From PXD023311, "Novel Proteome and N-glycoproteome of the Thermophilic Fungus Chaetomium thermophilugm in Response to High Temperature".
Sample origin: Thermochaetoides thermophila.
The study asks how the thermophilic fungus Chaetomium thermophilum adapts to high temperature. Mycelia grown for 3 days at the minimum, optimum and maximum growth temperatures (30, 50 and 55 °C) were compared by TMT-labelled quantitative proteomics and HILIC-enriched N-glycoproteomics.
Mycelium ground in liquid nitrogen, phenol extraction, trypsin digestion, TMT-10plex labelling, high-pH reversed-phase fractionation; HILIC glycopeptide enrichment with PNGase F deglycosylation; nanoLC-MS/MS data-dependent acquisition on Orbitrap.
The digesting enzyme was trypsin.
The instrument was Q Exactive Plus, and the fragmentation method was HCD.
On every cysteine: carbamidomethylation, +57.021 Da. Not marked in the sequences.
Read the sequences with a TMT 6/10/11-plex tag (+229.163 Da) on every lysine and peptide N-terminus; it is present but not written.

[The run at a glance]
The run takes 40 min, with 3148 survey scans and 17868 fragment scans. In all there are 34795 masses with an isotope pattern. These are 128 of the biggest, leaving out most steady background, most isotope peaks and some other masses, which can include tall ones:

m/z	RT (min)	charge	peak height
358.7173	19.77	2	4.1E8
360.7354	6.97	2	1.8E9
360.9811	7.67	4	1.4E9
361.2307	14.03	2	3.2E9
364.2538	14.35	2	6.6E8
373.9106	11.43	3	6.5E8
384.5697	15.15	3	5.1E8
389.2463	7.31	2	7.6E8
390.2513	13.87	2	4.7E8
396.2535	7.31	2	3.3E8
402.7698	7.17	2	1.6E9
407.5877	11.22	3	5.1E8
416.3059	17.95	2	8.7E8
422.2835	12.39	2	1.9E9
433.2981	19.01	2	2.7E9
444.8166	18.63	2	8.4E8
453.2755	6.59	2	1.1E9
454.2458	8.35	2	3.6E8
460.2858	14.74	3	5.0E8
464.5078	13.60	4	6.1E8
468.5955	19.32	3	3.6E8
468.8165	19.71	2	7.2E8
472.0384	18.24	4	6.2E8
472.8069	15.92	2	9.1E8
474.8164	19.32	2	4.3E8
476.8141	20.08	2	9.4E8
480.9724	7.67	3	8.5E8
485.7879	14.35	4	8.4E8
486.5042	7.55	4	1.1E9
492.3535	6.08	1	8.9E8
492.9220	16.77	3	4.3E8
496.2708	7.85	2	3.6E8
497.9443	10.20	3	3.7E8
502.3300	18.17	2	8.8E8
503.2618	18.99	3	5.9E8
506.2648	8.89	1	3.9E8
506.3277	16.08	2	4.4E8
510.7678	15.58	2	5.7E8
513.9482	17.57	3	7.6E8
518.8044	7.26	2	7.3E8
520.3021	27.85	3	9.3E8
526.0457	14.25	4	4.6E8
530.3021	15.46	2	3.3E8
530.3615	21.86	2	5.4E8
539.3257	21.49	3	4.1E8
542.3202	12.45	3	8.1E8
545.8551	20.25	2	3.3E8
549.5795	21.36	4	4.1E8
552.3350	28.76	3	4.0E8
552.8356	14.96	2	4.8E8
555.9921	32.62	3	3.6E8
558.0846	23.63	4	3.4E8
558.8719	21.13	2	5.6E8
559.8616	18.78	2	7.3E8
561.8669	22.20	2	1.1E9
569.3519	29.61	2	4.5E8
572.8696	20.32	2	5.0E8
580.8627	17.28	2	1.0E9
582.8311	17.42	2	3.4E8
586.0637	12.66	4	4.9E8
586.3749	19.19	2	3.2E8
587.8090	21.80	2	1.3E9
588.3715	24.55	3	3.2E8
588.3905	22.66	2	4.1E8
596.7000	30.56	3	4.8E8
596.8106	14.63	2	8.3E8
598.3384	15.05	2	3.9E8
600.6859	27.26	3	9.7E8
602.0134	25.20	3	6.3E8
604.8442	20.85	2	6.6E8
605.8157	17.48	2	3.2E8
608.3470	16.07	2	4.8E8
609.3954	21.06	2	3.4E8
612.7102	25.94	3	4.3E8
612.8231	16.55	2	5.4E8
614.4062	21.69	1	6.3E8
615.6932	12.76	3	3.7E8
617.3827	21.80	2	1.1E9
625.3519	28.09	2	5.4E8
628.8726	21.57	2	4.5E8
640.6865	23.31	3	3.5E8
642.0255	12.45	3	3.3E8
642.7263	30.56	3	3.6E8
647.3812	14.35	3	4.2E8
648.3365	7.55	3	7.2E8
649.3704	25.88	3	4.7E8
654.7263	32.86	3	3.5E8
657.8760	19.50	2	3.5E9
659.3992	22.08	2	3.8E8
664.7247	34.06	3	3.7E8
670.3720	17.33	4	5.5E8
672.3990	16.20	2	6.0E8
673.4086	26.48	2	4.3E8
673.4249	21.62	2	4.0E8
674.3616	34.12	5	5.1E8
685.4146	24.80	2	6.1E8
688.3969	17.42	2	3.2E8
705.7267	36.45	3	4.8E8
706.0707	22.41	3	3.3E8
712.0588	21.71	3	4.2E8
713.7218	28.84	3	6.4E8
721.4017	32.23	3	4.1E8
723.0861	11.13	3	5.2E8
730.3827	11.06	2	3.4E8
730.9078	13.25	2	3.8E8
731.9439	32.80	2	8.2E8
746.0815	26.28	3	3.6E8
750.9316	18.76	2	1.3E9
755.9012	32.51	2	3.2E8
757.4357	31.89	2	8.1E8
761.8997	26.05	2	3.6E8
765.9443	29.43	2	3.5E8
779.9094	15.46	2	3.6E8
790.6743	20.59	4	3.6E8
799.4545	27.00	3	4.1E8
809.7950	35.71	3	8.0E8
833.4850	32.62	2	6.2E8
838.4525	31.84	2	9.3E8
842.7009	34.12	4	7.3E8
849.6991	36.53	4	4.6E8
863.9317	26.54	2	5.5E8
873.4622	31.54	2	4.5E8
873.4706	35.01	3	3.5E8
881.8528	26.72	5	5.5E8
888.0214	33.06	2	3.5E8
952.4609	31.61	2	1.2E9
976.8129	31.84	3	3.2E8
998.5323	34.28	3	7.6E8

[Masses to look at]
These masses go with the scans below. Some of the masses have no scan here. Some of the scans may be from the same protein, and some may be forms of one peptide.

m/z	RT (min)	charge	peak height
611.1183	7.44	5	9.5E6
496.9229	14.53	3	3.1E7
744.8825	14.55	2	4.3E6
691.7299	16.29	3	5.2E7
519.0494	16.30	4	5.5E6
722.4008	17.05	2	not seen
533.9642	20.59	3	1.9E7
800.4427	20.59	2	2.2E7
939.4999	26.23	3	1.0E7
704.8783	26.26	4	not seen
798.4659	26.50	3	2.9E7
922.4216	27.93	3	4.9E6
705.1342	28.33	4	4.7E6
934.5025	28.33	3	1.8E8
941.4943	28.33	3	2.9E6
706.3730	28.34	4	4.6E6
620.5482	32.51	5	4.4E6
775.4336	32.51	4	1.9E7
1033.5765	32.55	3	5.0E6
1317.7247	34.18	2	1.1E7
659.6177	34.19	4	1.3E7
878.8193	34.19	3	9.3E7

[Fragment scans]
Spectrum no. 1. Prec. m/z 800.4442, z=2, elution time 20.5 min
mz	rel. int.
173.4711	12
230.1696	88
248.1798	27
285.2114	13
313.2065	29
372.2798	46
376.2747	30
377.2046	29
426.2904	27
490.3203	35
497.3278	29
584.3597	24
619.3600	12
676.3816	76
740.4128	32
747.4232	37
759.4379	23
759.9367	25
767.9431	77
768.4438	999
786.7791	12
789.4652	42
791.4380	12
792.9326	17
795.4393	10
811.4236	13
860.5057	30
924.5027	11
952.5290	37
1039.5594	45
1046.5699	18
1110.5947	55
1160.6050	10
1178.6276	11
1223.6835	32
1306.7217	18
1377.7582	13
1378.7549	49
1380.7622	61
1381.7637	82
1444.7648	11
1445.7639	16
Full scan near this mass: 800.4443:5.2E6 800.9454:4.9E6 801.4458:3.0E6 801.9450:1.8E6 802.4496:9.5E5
Proposed peptides: {"M(+15.99)IASYIGENK": "99%"}
From: Succinyl-CoA:3-ketoacid-coenzyme A transferase (CTHT_0017510, G0S2K1, Chaetomium thermophilum)
Explained peaks:
mz,ion
230.1696,intact tag
376.2747,y1
377.2046,b1
426.2904,b2-CH4SO
490.3203,y2
497.3278,b3-CH4SO
584.3597,b4-CH4SO
619.3600,y3
676.3816,y4
747.4232,b5-CH4SO
768.4438,p-CH4SO²⁺
789.4652,y5
791.4380,p-H2O²⁺
811.4236,b5
860.5057,b6-CH4SO
924.5027,b6
952.5290,y6
1039.5594,y7
1046.5699,b8-CH4SO
1110.5947,y8
1160.6050,b9-CH4SO
1223.6835,y9

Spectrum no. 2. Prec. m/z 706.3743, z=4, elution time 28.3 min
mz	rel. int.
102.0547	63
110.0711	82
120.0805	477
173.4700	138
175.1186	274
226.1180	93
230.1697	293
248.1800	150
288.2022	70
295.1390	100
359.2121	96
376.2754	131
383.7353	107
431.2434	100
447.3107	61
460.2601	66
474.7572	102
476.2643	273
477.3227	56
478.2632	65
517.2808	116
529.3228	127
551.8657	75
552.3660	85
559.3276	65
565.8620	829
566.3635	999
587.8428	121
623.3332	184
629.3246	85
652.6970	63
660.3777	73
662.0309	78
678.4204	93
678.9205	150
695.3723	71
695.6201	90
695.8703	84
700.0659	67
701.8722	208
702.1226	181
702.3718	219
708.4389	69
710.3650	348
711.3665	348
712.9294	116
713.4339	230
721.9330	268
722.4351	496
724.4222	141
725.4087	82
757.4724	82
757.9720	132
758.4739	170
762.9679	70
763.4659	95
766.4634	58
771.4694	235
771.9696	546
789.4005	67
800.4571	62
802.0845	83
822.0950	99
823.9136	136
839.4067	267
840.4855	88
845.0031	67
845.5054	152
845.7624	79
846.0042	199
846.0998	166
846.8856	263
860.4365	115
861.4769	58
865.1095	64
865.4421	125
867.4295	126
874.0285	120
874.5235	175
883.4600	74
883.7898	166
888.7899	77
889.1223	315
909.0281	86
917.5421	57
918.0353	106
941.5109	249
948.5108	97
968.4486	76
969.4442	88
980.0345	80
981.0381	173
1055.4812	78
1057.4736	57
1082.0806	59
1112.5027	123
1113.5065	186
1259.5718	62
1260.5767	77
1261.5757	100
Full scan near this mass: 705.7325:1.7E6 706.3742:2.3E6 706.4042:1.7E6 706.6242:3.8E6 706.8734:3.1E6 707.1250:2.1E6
Proposed peptides: no confident match

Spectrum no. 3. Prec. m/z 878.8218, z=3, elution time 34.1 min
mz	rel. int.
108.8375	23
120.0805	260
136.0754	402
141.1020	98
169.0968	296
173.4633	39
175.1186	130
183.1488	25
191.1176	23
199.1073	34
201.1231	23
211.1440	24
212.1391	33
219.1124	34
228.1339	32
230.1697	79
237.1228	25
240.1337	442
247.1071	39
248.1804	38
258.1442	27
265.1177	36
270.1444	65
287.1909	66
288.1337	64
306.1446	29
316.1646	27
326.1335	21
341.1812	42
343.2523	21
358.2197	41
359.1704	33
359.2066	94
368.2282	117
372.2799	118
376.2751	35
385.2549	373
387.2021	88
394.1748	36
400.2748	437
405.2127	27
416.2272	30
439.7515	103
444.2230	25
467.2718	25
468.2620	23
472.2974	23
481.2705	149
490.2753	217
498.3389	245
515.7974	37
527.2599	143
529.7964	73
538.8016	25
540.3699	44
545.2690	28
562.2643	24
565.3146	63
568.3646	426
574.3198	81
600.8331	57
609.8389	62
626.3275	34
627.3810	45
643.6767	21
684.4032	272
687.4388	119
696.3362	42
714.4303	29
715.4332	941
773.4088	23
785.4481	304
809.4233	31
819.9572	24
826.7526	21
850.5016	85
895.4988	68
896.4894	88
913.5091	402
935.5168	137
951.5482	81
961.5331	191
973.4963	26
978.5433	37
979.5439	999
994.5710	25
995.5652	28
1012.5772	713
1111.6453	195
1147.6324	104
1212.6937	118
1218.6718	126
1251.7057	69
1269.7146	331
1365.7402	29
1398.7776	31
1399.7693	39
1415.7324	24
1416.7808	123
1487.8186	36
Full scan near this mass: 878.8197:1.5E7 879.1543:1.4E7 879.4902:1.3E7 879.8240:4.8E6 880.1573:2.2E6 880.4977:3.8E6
Proposed peptides: {"GIPAFYTPAAFGTVVQTGELPLR": "99%"}
From: Succinyl-CoA:3-ketoacid-coenzyme A transferase (CTHT_0017510, G0S2K1, Chaetomium thermophilum)
Explained peaks:
mz,ion
120.0805,F immonium
136.0754,Y immonium
141.1020,int PA-CO
169.0968,int PA
175.1186,y1
183.1488,int IP-CO
191.1176,int AF-CO
199.1073,int TP
201.1231,int TV
211.1440,int IP
219.1124,int AF
228.1339,int VQ
230.1697,intact tag
237.1228,int YT-CO
240.1337,int PAA
247.1071,int YT-H2O
258.1442,int GTV
265.1177,int YT
270.1444,int TPA
287.1909,b1
288.1337,int FGT-H2O
306.1446,int FGT
316.1646,int PAF
341.1812,int TPAA
368.2282,y3-NH3
372.2799,a2
385.2549,y3
387.2021,int PAAF
400.2748,b2
405.2127,int FGTV
444.2230,int PAAFG
498.3389,y4
540.3699,a4
545.2690,int PAAFGT
568.3646,b4
627.3810,y5
684.4032,y6
687.4388,a5
715.4332,b5
785.4481,y7
895.4988,y8-H2O
896.4894,y8-NH3
913.5091,y8
951.5482,a7
961.5331,b7-H2O
979.5439,b7
994.5710,y9-H2O
1012.5772,y9
1111.6453,y10
1147.6324,b9
1212.6937,y11
1218.6718,b10
1251.7057,y12-H2O
1269.7146,y12
1365.7402,b11
1398.7776,y13-H2O
1399.7693,y13-H2O isotope
1416.7808,y13
1487.8186,y14

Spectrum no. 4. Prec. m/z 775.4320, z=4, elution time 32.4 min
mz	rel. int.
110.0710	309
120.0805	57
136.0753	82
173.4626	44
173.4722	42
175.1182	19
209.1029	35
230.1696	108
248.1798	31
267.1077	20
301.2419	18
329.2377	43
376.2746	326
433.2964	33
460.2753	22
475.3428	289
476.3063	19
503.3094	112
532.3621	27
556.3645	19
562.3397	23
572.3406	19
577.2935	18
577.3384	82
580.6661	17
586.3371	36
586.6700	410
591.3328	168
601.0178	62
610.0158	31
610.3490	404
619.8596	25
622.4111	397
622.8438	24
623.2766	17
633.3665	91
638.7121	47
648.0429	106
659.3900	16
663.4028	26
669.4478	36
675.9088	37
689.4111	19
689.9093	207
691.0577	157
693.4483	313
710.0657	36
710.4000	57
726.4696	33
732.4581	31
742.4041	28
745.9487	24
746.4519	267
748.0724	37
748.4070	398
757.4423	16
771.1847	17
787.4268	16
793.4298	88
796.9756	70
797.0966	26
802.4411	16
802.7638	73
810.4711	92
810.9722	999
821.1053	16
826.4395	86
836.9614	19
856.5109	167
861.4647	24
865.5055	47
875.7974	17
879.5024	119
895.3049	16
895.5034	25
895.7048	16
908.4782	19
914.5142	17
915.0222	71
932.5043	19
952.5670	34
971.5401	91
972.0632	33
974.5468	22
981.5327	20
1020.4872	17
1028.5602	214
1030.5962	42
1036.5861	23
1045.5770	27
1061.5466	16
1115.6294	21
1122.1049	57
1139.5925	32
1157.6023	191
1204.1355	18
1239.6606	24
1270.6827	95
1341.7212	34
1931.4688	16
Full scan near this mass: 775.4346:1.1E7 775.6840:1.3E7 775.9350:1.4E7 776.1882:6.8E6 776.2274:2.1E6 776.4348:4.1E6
Proposed peptides: {"VFN(+0.98)GKPYLLEHAIEGDYAFVK": "99%"}
From: Succinyl-CoA:3-ketoacid-coenzyme A transferase (CTHT_0017510, G0S2K1, Chaetomium thermophilum)
Explained peaks:
mz,ion
110.0710,H immonium
120.0805,F immonium
136.0753,Y immonium
209.1029,int HA
230.1696,intact tag
267.1077,int EH
301.2419,a1
329.2377,b1
376.2746,y1
475.3428,y2
476.3063,b2
503.3094,b5²⁺
586.6700,b11³⁺
591.3328,b3
610.3490,b12³⁺
622.4111,y3
633.3665,b7²⁺
648.0429,b13³⁺
689.9093,b8²⁺
691.0577,b14³⁺
693.4483,y4
710.0657,b15³⁺
710.4000,b15³⁺ isotope
746.4519,b9²⁺
748.4070,b16³⁺
802.7638,b17³⁺
810.9722,b10²⁺
826.4395,b18³⁺
856.5109,y5
879.5024,b11²⁺
908.4782,b20³⁺
915.0222,b12²⁺
971.5401,y6
1028.5602,y7
1122.1049,b16²⁺
1139.5925,y8-H2O
1157.6023,y8
1270.6827,y9
1341.7212,y10

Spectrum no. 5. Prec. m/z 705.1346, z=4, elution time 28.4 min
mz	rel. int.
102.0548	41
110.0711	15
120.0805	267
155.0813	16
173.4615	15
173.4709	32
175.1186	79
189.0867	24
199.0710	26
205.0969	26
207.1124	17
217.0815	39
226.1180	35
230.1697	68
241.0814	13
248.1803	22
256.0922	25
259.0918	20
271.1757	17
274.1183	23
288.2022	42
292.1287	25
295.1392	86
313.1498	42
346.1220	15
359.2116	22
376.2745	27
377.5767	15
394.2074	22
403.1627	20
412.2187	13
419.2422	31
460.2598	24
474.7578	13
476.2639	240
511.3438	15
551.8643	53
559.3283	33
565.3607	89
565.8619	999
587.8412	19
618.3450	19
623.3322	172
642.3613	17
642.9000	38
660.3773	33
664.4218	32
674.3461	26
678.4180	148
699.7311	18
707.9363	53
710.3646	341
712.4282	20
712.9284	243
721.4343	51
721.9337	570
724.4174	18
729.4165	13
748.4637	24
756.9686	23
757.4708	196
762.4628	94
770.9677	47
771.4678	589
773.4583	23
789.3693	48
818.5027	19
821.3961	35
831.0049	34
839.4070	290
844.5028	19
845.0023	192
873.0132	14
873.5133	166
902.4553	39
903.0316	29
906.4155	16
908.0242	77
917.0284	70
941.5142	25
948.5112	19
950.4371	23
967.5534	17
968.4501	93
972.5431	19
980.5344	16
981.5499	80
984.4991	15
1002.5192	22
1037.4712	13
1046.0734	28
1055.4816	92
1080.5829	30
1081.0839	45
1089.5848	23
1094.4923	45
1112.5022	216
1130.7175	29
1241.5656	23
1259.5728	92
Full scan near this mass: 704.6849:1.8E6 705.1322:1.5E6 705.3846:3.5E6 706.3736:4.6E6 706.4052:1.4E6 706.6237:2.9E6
Proposed peptides: {"ETVTLKP(+15.99)GASVFGSEESFGMIR via the M+1 peak": "90%"}
From: Succinyl-CoA:3-ketoacid-coenzyme A transferase (CTHT_0017510, G0S2K1, Chaetomium thermophilum)
Explained peaks:
mz,ion
102.0548,E immonium
120.0805,F immonium
175.1186,y1
189.0867,int SE-CO
199.0710,int SE-H2O
205.0969,int FG
217.0815,int SE
230.1697,intact tag
241.0814,int EE-H2O
259.0918,int EE
271.1757,y2-NH3
274.1183,int FGS-H2O
288.2022,y2
292.1287,int FGS
346.1220,int SEE
359.2116,b1
419.2422,y3
460.2598,b2
476.2639,y4
559.3283,b3
565.8619,b6²⁺
623.3322,y5
642.3613,b4-H2O
660.3773,b4
710.3646,y6
773.4583,b5
821.3961,y7-H2O
839.4070,y7
950.4371,y8-H2O
968.4501,y8
980.5344,b15-H2O²⁺
1037.4712,y9-H2O
1055.4816,y9
1094.4923,y10-H2O
1112.5022,y10
1130.7175,b6
1241.5656,y11-H2O
1259.5728,y11

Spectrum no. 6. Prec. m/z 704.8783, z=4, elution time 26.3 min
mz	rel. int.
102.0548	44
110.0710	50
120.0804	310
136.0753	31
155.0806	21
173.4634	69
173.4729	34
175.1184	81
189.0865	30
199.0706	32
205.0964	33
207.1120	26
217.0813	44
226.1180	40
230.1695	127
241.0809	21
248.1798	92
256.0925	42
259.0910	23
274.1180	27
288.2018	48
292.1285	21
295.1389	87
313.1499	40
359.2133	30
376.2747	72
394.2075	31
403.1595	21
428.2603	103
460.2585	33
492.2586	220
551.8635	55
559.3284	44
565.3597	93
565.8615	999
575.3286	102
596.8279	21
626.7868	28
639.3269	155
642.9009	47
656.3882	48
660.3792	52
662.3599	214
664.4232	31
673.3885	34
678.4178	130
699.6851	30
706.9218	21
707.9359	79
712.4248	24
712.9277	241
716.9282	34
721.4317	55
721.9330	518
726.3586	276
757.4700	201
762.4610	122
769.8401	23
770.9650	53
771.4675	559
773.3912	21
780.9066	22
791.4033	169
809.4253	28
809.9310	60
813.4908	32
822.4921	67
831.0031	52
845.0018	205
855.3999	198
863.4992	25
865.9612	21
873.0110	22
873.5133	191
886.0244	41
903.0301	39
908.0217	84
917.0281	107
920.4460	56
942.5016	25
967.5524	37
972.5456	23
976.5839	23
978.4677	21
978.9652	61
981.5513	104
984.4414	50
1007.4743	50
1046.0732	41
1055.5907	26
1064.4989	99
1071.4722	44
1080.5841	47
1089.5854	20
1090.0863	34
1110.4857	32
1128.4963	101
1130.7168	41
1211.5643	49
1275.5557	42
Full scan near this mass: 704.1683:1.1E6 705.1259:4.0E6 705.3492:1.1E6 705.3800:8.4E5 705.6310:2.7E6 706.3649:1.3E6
Proposed peptides: {"ETVTLKPGASVFGSEESFGM(+15.99)IR": "99%"}
From: Succinyl-CoA:3-ketoacid-coenzyme A transferase (CTHT_0017510, G0S2K1, Chaetomium thermophilum)
Explained peaks:
mz,ion
102.0548,E immonium
120.0804,F immonium
155.0806,int PG
175.1184,y1
189.0865,int SE-CO
199.0706,int SE-H2O
205.0964,int FG
217.0813,int SE
226.1180,int PGA
230.1695,intact tag
241.0809,int EE-H2O
259.0910,int EE
274.1180,int FGS-H2O
288.2018,y2
292.1285,int FGS
313.1499,int PGAS
359.2133,b1
428.2603,y4-CH4SO
460.2585,b2
492.2586,y4
559.3284,b3
565.8615,b6²⁺
575.3286,y5-CH4SO
639.3269,y5
642.9009,b8²⁺
660.3792,b4
662.3599,y6-CH4SO
678.4178,b9²⁺
712.9277,b10-H2O²⁺
721.9330,b10²⁺
726.3586,y6
762.4610,b11-H2O²⁺
771.4675,b11²⁺
791.4033,y7-CH4SO
845.0018,b12²⁺
855.3999,y7
873.5133,b13²⁺
908.0217,b14-H2O²⁺
917.0281,b14²⁺
920.4460,y8-CH4SO
972.5456,b15-H2O²⁺
981.5513,b15²⁺
984.4414,y8
1007.4743,y9-CH4SO
1046.0732,b16²⁺
1064.4989,y10-CH4SO
1071.4722,y9
1080.5841,b17-H2O²⁺
1089.5854,b17²⁺
1090.0863,b17²⁺ isotope
1110.4857,y10-H2O
1128.4963,y10
1130.7168,b6
1211.5643,y11-CH4SO
1275.5557,y11

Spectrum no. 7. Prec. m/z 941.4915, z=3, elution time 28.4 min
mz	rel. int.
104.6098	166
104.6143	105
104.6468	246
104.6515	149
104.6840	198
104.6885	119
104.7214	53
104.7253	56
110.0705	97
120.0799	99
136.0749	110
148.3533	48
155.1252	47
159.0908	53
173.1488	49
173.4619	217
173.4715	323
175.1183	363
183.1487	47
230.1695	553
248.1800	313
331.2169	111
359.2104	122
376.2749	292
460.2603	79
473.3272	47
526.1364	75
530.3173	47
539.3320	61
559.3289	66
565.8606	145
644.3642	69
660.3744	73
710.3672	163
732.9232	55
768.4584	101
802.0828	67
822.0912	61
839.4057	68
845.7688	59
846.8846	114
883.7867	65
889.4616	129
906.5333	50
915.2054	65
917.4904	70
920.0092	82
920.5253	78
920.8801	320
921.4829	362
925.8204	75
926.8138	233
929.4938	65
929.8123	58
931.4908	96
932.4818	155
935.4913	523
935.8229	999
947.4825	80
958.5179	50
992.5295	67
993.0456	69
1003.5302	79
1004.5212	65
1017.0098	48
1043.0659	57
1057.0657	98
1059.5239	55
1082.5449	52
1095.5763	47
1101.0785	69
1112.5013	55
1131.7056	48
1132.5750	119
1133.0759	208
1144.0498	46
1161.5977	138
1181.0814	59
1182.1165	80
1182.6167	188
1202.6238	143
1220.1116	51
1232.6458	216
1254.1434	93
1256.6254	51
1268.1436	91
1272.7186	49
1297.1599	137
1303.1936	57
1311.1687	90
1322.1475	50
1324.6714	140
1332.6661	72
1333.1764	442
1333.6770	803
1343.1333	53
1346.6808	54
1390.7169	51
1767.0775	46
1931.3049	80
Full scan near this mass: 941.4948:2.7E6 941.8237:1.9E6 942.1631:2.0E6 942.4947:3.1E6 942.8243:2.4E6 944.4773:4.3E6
Proposed peptides: unidentified

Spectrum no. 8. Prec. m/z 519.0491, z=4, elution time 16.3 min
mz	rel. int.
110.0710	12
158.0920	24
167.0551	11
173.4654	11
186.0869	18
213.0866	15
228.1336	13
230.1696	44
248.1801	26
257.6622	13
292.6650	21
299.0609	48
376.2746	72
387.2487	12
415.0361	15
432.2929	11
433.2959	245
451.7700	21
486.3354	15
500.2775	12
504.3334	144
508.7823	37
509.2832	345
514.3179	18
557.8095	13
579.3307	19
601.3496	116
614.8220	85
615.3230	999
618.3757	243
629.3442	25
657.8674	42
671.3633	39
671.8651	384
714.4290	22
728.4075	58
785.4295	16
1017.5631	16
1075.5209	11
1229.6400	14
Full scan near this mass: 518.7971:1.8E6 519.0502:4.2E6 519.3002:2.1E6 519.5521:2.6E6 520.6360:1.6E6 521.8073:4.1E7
Proposed peptides: {"KGEEDPDLINAGK": "99%"}
From: Succinyl-CoA:3-ketoacid-coenzyme A transferase (CTHT_0017510, G0S2K1, Chaetomium thermophilum)
Explained peaks:
mz,ion
158.0920,int NA-CO
186.0869,int NA
213.0866,int DP
228.1336,int IN
230.1696,intact tag
376.2746,y1
387.2487,b3²⁺
433.2959,y2
451.7700,b4²⁺
500.2775,b5-H2O²⁺
504.3334,y3
509.2832,b5²⁺
557.8095,b6²⁺
601.3496,y4-NH3
615.3230,b7²⁺
618.3757,y4
671.8651,b8²⁺
714.4290,y5-NH3
728.4075,b9²⁺
785.4295,b10²⁺
1017.5631,b5
1229.6400,b7

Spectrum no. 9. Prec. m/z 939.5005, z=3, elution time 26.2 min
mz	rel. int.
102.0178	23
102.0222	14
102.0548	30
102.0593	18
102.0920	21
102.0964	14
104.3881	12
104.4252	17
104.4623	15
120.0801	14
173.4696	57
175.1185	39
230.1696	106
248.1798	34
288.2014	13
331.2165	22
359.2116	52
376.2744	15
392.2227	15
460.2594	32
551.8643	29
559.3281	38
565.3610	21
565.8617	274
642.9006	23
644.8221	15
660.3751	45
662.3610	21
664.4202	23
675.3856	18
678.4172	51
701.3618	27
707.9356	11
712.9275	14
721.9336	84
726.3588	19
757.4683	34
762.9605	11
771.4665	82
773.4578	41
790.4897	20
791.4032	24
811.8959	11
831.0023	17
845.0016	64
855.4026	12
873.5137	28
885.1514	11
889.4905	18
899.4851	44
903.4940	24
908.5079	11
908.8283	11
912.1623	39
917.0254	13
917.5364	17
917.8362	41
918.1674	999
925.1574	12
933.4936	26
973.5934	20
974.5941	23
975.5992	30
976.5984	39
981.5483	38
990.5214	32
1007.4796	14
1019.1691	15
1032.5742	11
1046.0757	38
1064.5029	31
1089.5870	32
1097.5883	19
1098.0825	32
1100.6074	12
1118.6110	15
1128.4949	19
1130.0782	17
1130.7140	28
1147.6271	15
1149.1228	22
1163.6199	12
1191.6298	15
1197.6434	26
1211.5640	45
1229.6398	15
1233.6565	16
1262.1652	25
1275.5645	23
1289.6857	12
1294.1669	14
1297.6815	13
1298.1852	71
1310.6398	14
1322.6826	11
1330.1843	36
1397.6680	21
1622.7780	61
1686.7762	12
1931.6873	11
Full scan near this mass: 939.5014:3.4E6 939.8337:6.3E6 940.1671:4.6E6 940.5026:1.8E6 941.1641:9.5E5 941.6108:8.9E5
Same neutral mass as scan 6, at another charge and at about the same time. The peaks in common include scan 6's b16²⁺, b17²⁺, y1, y2, y6, y7, y10 and y11.
Proposed peptides: {"ETVTLKPGASVFGSEESFGM(+15.99)IR": "99%"}
From: Succinyl-CoA:3-ketoacid-coenzyme A transferase (CTHT_0017510, G0S2K1, Chaetomium thermophilum)
Explained peaks:
mz,ion
102.0548,E immonium
120.0801,F immonium
175.1185,y1
230.1696,intact tag
288.2014,y2
331.2165,a1
359.2116,b1
460.2594,b2
559.3281,b3
565.8617,b6²⁺
642.9006,b8²⁺
660.3751,b4
662.3610,y6-CH4SO
678.4172,b9²⁺
712.9275,b10-H2O²⁺
721.9336,b10²⁺
726.3588,y6
762.9605,b11-NH3²⁺
771.4665,b11²⁺
773.4578,b5
791.4032,y7-CH4SO
845.0016,b12²⁺
855.4026,y7
873.5137,b13²⁺
908.5079,b14-NH3²⁺
917.0254,b14²⁺
918.1674,p-CH4SO³⁺
933.4936,p-H2O³⁺
981.5483,b15²⁺
1007.4796,y9-CH4SO
1046.0757,b16²⁺
1064.5029,y10-CH4SO
1089.5870,b17²⁺
1128.4949,y10
1130.7140,b6
1191.6298,b19²⁺
1197.6434,y21-CH4SO²⁺
1211.5640,y11-CH4SO
1229.6398,y21²⁺
1275.5645,y11
1310.6398,y12-CH4SO
1397.6680,y13-CH4SO
1622.7780,y16-CH4SO
1686.7762,y16

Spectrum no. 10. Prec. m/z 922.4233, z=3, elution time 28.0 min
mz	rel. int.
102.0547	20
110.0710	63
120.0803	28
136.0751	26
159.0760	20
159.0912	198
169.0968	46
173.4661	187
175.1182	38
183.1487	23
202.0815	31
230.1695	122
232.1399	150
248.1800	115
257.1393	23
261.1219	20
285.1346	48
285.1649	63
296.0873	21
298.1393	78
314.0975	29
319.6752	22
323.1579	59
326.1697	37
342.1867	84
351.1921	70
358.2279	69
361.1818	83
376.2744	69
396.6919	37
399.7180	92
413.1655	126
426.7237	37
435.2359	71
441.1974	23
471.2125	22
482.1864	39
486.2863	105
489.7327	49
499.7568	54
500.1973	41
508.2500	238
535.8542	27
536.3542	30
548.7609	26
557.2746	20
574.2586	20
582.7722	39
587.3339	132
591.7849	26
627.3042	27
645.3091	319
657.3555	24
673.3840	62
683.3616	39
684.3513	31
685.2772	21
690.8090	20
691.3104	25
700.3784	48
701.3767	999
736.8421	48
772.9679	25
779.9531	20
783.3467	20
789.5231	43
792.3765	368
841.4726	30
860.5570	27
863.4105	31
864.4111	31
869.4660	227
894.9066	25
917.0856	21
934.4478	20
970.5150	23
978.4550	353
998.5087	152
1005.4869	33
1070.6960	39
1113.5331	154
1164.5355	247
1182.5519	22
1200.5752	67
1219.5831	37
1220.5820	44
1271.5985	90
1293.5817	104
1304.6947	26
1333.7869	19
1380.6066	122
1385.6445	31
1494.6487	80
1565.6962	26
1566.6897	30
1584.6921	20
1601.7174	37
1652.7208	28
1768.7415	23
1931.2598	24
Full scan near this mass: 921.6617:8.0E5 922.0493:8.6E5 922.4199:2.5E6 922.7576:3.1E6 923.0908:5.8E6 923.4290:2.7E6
Proposed peptides: {"QQTNPAEDSANSEWWFHFEGR": "99%"}
From: Carbohydrate kinase PfkB domain-containing protein (CTHT_0065770, G0SGB9, Chaetomium thermophilum)
Explained peaks:
mz,ion
102.0547,E immonium
110.0710,H immonium
120.0803,F immonium
159.0760,int SA
159.0912,W immonium
169.0968,int PA
175.1182,y1
202.0815,int NS
230.1695,intact tag
232.1399,y2
257.1393,int FH-CO
285.1346,int FH
298.1393,int PAE
323.1579,y5²⁺
358.2279,b1
361.1818,y3
396.6919,y6²⁺
413.1655,int PAED
471.2125,int WFH
486.2863,b2
489.7327,y7²⁺
500.1973,int PAEDS
508.2500,y4
574.2586,y8-NH3²⁺
582.7722,y8²⁺
587.3339,b3
627.3042,y5-H2O
645.3091,y5
673.3840,a4
683.3616,b4-H2O
684.3513,b4-NH3
690.8090,y10²⁺
691.3104,y10²⁺ isotope
701.3767,b4
783.3467,y12²⁺
792.3765,y6
841.4726,a6
869.4660,b6
970.5150,a7
978.4550,y7
998.5087,b7
1113.5331,b8
1164.5355,y8
1182.5519,b9-H2O
1200.5752,b9
1271.5985,b10
1293.5817,y9
1380.6066,y10
1385.6445,b11
1494.6487,y11
1565.6962,y12
1566.6897,y12 isotope
1584.6921,b13-NH3
1601.7174,b13
1652.7208,y13

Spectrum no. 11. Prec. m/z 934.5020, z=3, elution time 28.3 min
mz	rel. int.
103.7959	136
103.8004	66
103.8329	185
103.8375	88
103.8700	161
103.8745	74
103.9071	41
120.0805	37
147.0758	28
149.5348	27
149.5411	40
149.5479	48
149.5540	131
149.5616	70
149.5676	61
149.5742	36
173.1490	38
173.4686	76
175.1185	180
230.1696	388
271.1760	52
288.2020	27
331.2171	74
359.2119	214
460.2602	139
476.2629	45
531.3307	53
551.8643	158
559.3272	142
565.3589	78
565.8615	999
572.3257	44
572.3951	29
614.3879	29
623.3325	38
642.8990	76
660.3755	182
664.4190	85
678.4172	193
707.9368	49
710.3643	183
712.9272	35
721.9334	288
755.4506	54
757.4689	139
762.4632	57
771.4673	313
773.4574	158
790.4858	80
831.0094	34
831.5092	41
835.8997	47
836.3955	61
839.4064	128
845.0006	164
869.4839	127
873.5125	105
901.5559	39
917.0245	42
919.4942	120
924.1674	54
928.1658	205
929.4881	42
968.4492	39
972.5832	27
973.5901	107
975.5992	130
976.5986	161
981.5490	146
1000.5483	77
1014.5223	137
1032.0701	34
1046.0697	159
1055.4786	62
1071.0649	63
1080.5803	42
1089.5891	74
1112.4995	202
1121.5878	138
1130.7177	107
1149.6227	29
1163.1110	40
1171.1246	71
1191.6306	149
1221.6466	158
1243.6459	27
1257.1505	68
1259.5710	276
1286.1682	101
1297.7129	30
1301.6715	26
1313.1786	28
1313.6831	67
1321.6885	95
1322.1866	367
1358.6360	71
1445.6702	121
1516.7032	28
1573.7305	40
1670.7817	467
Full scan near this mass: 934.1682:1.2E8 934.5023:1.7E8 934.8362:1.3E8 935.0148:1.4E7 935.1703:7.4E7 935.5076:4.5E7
Proposed peptides: {"ETVTLKPGASVFGSEESFGMIR via the M+1 peak": "99%"}
From: Succinyl-CoA:3-ketoacid-coenzyme A transferase (CTHT_0017510, G0S2K1, Chaetomium thermophilum)
Explained peaks:
mz,ion
120.0805,F immonium
175.1185,y1
230.1696,intact tag
271.1760,y2-NH3
288.2020,y2
331.2171,a1
359.2119,b1
460.2602,b2
476.2629,y4
531.3307,a3
559.3272,b3
565.8615,b6²⁺
572.3951,int TLK
614.3879,b7²⁺
623.3325,y5
642.8990,b8²⁺
660.3755,b4
678.4172,b9²⁺
710.3643,y6
712.9272,b10-H2O²⁺
721.9334,b10²⁺
755.4506,b5-H2O
762.4632,b11-H2O²⁺
771.4673,b11²⁺
773.4574,b5
835.8997,y16²⁺
836.3955,y16²⁺ isotope
839.4064,y7
845.0006,b12²⁺
873.5125,b13²⁺
917.0245,b14²⁺
928.1658,p-H2O³⁺
968.4492,y8
981.5490,b15²⁺
1014.5223,y17²⁺
1046.0697,b16²⁺
1055.4786,y9
1071.0649,y18²⁺
1080.5803,b17-H2O²⁺
1089.5891,b17²⁺
1112.4995,y10
1121.5878,y19²⁺
1130.7177,b6
1163.1110,b18²⁺
1171.1246,y20²⁺
1191.6306,b19²⁺
1221.6466,y21²⁺
1257.1505,b20²⁺
1259.5710,y11
1313.6831,b21²⁺
1358.6360,y12
1445.6702,y13
1516.7032,y14
1573.7305,y15
1670.7817,y16

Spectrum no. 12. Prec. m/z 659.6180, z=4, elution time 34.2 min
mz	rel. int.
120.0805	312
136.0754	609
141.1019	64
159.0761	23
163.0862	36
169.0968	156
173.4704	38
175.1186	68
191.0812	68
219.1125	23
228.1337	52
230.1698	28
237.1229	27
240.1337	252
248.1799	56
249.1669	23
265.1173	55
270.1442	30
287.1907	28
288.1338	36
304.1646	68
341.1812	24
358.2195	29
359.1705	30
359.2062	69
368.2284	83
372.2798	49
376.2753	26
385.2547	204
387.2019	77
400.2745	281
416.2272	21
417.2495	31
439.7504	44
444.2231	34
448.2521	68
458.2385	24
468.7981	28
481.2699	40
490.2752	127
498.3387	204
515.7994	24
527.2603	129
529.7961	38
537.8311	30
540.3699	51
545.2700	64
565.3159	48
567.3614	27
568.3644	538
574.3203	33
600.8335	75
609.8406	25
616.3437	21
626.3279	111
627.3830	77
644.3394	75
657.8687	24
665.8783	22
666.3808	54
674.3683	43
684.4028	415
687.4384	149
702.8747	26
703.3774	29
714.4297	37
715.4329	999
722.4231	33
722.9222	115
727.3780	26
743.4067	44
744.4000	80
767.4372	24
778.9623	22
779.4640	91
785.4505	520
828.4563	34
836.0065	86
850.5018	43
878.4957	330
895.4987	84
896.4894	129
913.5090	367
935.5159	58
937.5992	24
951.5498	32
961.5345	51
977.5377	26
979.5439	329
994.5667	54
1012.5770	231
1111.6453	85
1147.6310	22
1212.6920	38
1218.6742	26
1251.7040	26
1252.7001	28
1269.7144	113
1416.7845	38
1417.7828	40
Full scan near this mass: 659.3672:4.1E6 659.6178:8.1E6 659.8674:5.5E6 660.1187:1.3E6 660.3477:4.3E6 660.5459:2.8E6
Proposed peptides: {"GIPAFYTPAAFGTVVQTGELPLR via the M+1 peak": "99%"}
From: Succinyl-CoA:3-ketoacid-coenzyme A transferase (CTHT_0017510, G0S2K1, Chaetomium thermophilum)
Explained peaks:
mz,ion
120.0805,F immonium
136.0754,Y immonium
141.1019,int PA-CO
159.0761,int GT
169.0968,int PA
175.1186,y1
219.1125,int AF
228.1337,int VQ
230.1698,intact tag
237.1229,int YT-CO
240.1337,int PAA
265.1173,int YT
270.1442,int TPA
287.1907,b1
341.1812,int TPAA
368.2284,y3-NH3
372.2798,a2
385.2547,y3
387.2019,int PAAF
400.2745,b2
444.2231,int PAAFG
448.2521,y8-H2O²⁺
498.3387,y4
540.3699,a4
545.2700,int PAAFGT
568.3644,b4
627.3830,y5
684.4028,y6
687.4384,a5
715.4329,b5
767.4372,y7-H2O
785.4505,y7
828.4563,y16²⁺
850.5018,a6
878.4957,b6
895.4987,y8-H2O
896.4894,y8-NH3
913.5090,y8
951.5498,a7
961.5345,b7-H2O
979.5439,b7
994.5667,y9-H2O
1012.5770,y9
1111.6453,y10
1147.6310,b9
1212.6920,y11
1218.6742,b10
1251.7040,y12-H2O
1252.7001,y12-H2O isotope
1269.7144,y12
1416.7845,y13
1417.7828,y13 isotope

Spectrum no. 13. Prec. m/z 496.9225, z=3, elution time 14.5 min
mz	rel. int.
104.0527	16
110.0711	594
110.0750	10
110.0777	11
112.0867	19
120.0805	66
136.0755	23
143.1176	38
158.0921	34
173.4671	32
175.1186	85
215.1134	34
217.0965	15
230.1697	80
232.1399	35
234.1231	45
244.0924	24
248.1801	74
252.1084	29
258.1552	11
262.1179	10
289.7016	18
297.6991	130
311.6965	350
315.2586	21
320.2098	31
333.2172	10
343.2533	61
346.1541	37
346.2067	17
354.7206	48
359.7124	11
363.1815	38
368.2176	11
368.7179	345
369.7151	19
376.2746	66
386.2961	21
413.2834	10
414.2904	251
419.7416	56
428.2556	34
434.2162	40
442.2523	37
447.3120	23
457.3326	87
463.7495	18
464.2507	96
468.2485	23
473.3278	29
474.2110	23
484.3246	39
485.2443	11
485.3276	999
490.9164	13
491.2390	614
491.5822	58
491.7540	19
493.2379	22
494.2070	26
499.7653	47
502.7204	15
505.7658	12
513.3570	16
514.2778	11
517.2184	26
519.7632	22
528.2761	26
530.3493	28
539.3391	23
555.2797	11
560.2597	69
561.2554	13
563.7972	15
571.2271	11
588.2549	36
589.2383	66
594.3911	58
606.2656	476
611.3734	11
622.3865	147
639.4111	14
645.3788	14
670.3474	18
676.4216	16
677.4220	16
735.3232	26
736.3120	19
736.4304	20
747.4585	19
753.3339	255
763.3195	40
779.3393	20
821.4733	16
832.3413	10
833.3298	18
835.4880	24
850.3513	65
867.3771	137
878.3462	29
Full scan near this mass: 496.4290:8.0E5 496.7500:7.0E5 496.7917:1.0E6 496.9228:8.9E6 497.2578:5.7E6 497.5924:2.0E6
Proposed peptides: {"LAAHNFN(+0.98)GAMGR": "99%"}
From: Succinyl-CoA:3-ketoacid-coenzyme A transferase (CTHT_0017510, G0S2K1, Chaetomium thermophilum)
Explained peaks:
mz,ion
104.0527,M immonium
110.0711,H immonium
112.0867,R-NH3 immonium
120.0805,F immonium
158.0921,y1-NH3
175.1186,y1
215.1134,y2-NH3
230.1697,intact tag
232.1399,y2
234.1231,int NF-CO
244.0924,int N(+0.98)GA
252.1084,int HN
262.1179,int NF
311.6965,b4²⁺
315.2586,a1
343.2533,b1
346.1541,y3-NH3
359.7124,b5-H2O²⁺
363.1815,y3
368.7179,b5²⁺
386.2961,a2
414.2904,b2
434.2162,y4
442.2523,b6²⁺
457.3326,a3
474.2110,y5-NH3
485.3276,b3
490.9164,p-H2O³⁺
491.2390,y5
494.2070,y9-NH3²⁺
499.7653,b7²⁺
502.7204,y9²⁺
519.7632,b8-NH3²⁺
528.2761,b8²⁺
555.2797,b9-NH3²⁺
563.7972,b9²⁺
589.2383,y6-NH3
594.3911,a4
606.2656,y6
622.3865,b4
736.3120,y7-NH3
736.4304,b5
753.3339,y7
850.3513,y8-NH3
867.3771,y8

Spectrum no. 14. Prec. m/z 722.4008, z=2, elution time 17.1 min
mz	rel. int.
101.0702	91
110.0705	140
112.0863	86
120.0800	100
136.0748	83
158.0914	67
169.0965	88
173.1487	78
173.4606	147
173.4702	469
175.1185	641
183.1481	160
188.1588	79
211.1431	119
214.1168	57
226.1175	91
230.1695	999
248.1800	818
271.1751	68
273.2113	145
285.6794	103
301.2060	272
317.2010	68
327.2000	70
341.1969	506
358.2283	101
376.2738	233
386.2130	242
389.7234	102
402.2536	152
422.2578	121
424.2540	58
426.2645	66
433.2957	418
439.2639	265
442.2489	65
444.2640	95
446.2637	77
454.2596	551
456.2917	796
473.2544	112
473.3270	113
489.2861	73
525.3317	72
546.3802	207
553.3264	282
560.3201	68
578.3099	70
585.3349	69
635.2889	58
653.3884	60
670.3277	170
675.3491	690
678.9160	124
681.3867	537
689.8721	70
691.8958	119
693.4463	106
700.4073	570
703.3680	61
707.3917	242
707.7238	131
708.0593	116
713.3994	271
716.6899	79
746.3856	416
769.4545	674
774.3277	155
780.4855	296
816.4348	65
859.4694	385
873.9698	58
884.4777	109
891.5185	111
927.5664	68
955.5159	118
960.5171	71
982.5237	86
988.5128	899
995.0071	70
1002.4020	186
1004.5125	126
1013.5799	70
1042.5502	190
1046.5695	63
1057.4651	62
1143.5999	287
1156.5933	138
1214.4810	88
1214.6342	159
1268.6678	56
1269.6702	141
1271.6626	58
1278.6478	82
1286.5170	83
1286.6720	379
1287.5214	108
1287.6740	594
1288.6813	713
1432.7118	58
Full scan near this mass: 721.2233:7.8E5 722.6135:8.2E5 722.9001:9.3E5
Proposed peptides: {"ATSADAIEPALR": "99%"}
From: DNA ligase (CTHT_0026720, G0S6M3, Chaetomium thermophilum)
Explained peaks:
mz,ion
112.0863,R-NH3 immonium
158.0914,y1-NH3
175.1185,y1
230.1695,intact tag
271.1751,y2-NH3
273.2113,a1
301.2060,b1
341.1969,y6-NH3²⁺
402.2536,b2
439.2639,y4-NH3
456.2917,y4
489.2861,b3
560.3201,b4
585.3349,y5
675.3491,b5
681.3867,y6-NH3
713.3994,p-H2O²⁺
746.3856,b6
769.4545,y7
859.4694,b7
884.4777,y8
955.5159,y9
960.5171,a8
988.5128,b8
1042.5502,y10
1143.5999,y11
1156.5933,b10

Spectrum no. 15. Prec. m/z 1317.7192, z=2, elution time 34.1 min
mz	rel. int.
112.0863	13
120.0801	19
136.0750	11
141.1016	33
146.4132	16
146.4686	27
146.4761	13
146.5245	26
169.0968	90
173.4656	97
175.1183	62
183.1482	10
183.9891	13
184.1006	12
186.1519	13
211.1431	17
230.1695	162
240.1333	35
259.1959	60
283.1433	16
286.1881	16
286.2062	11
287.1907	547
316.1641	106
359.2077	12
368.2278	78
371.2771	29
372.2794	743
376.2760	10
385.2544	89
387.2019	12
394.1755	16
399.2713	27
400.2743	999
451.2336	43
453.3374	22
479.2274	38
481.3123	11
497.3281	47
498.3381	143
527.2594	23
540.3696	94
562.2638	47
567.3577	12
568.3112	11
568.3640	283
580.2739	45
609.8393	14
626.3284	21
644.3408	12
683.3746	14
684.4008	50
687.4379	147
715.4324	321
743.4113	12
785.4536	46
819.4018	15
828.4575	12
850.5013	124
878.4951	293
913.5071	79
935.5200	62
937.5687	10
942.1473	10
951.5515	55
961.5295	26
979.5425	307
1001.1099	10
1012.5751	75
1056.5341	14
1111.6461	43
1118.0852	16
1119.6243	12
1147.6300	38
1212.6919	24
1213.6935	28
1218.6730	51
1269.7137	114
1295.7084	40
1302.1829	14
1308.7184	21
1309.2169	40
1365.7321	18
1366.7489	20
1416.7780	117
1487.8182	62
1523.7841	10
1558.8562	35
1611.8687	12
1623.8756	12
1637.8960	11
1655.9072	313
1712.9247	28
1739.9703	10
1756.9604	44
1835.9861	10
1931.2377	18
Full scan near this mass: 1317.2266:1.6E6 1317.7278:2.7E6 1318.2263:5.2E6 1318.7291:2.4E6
The same neutral mass as scan 3, in a different charge state and at about the same time. Shared peaks include that scan's y7, y8, y9, y10, y11, y12, y13 and y14.
Proposed peptides: {"GIPAFYTPAAFGTVVQTGELPLR": "99%"}
From: Succinyl-CoA:3-ketoacid-coenzyme A transferase (CTHT_0017510, G0S2K1, Chaetomium thermophilum)
Explained peaks:
mz,ion
112.0863,R-NH3 immonium
120.0801,F immonium
136.0750,Y immonium
141.1016,int PA-CO
169.0968,int PA
175.1183,y1
183.1482,int IP-CO
211.1431,int IP
230.1695,intact tag
240.1333,int PAA
259.1959,a1
287.1907,b1
316.1641,int PAF
368.2278,y3-NH3
372.2794,a2
385.2544,y3
387.2019,int PAAF
400.2743,b2
479.2274,int PAFY
481.3123,y4-NH3
497.3281,b3
498.3381,y4
540.3696,a4
568.3640,b4
580.2739,int PAFYT
684.4008,y6
687.4379,a5
715.4324,b5
785.4536,y7
828.4575,y16²⁺
850.5013,a6
878.4951,b6
913.5071,y8
951.5515,a7
961.5295,b7-H2O
979.5425,b7
1012.5751,y9
1111.6461,y10
1118.0852,y21²⁺
1147.6300,b9
1212.6919,y11
1213.6935,y11 isotope
1218.6730,b10
1269.7137,y12
1308.7184,p-H2O²⁺
1309.2169,p-NH3²⁺
1365.7321,b11
1416.7780,y13
1487.8182,y14
1558.8562,y15
1637.8960,y16-H2O
1655.9072,y16
1756.9604,y17

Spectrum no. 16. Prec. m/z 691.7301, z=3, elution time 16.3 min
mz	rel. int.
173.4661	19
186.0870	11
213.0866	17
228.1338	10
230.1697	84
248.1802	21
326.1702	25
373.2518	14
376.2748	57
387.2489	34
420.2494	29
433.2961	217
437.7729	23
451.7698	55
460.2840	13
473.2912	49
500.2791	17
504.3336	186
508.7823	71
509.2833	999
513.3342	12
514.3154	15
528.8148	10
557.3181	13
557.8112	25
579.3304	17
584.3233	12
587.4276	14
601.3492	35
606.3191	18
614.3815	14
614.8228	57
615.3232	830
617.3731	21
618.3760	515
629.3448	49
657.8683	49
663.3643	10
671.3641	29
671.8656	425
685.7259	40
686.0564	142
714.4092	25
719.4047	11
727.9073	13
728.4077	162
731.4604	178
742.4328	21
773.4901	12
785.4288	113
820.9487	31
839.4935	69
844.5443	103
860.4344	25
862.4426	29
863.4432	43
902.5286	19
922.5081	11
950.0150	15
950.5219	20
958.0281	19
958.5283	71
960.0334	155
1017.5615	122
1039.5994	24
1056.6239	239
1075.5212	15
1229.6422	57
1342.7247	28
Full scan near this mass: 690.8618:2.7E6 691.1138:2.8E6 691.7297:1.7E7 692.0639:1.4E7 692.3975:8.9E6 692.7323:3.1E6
The same neutral mass as scan 8, at another charge and at about the same time. Recurring here: scan 8's b7²⁺, b8²⁺, b9²⁺, b10²⁺, y1, y2, y3 and y4.
Proposed peptides: {"KGEEDPDLINAGK": "99%"}
From: Succinyl-CoA:3-ketoacid-coenzyme A transferase (CTHT_0017510, G0S2K1, Chaetomium thermophilum)
Explained peaks:
mz,ion
186.0870,int NA
213.0866,int DP
228.1338,int IN
230.1697,intact tag
326.1702,int PDL
376.2748,y1
387.2489,b3²⁺
433.2961,y2
451.7698,b4²⁺
500.2791,b5-H2O²⁺
504.3336,y3
509.2833,b5²⁺
528.8148,y8²⁺
557.8112,b6²⁺
587.4276,b1
601.3492,y4-NH3
606.3191,b7-H2O²⁺
615.3232,b7²⁺
618.3760,y4
671.8656,b8²⁺
685.7259,p-H2O³⁺
686.0564,p-NH3³⁺
719.4047,b9-H2O²⁺
728.4077,b9²⁺
731.4604,y5
773.4901,b3
785.4288,b10²⁺
820.9487,b11²⁺
844.5443,y6
902.5286,b4
1017.5615,b5
1039.5994,y8-NH3
1056.6239,y8
1229.6422,b7
1342.7247,b8

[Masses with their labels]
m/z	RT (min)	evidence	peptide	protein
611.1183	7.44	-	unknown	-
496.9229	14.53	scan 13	LAAHNFN(+0.98)GAMGR	Succinyl-CoA:3-ketoacid-coenzyme A transferase (G0S2K1)
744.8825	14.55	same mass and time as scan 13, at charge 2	LAAHNFN(+0.98)GAMGR	Succinyl-CoA:3-ketoacid-coenzyme A transferase (G0S2K1)
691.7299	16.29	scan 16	KGEEDPDLINAGK	Succinyl-CoA:3-ketoacid-coenzyme A transferase (G0S2K1)
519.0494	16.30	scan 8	KGEEDPDLINAGK	Succinyl-CoA:3-ketoacid-coenzyme A transferase (G0S2K1)
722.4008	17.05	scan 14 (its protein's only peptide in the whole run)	ATSADAIEPALR	DNA ligase (G0S6M3) (rests on one peptide)
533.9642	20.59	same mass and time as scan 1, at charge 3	M(+15.99)IASYIGENK	Succinyl-CoA:3-ketoacid-coenzyme A transferase (G0S2K1)
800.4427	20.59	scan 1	M(+15.99)IASYIGENK	Succinyl-CoA:3-ketoacid-coenzyme A transferase (G0S2K1)
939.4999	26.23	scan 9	ETVTLKPGASVFGSEESFGM(+15.99)IR	Succinyl-CoA:3-ketoacid-coenzyme A transferase (G0S2K1)
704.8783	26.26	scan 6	ETVTLKPGASVFGSEESFGM(+15.99)IR	Succinyl-CoA:3-ketoacid-coenzyme A transferase (G0S2K1)
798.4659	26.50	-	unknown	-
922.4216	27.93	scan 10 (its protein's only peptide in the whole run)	QQTNPAEDSANSEWWFHFEGR	Carbohydrate kinase PfkB domain-containing protein (G0SGB9) (rests on one peptide)
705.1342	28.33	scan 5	ETVTLKP(+15.99)GASVFGSEESFGMIR via the M+1 peak	Succinyl-CoA:3-ketoacid-coenzyme A transferase (G0S2K1)
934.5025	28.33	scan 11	ETVTLKPGASVFGSEESFGMIR via the M+1 peak	Succinyl-CoA:3-ketoacid-coenzyme A transferase (G0S2K1)
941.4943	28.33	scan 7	unknown	-
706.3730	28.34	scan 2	unknown	-
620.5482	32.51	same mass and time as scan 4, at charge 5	VFN(+0.98)GKPYLLEHAIEGDYAFVK	Succinyl-CoA:3-ketoacid-coenzyme A transferase (G0S2K1)
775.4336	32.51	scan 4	VFN(+0.98)GKPYLLEHAIEGDYAFVK	Succinyl-CoA:3-ketoacid-coenzyme A transferase (G0S2K1)
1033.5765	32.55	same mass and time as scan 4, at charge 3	VFN(+0.98)GKPYLLEHAIEGDYAFVK	Succinyl-CoA:3-ketoacid-coenzyme A transferase (G0S2K1)
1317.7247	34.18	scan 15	GIPAFYTPAAFGTVVQTGELPLR	Succinyl-CoA:3-ketoacid-coenzyme A transferase (G0S2K1)
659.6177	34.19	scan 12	GIPAFYTPAAFGTVVQTGELPLR via the M+1 peak	Succinyl-CoA:3-ketoacid-coenzyme A transferase (G0S2K1)
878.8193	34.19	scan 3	GIPAFYTPAAFGTVVQTGELPLR	Succinyl-CoA:3-ketoacid-coenzyme A transferase (G0S2K1)

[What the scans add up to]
- Scans 1, 3, 4, 5, 6, 8, 9, 11, 12, 13, 15 and 16: 6 peptides of Succinyl-CoA:3-ketoacid-coenzyme A transferase (CTHT_0017510, G0S2K1, Chaetomium thermophilum). These scans cover residues 111-120, 151-173, 191-211, 225-236 and 363-397 of its 523 residues.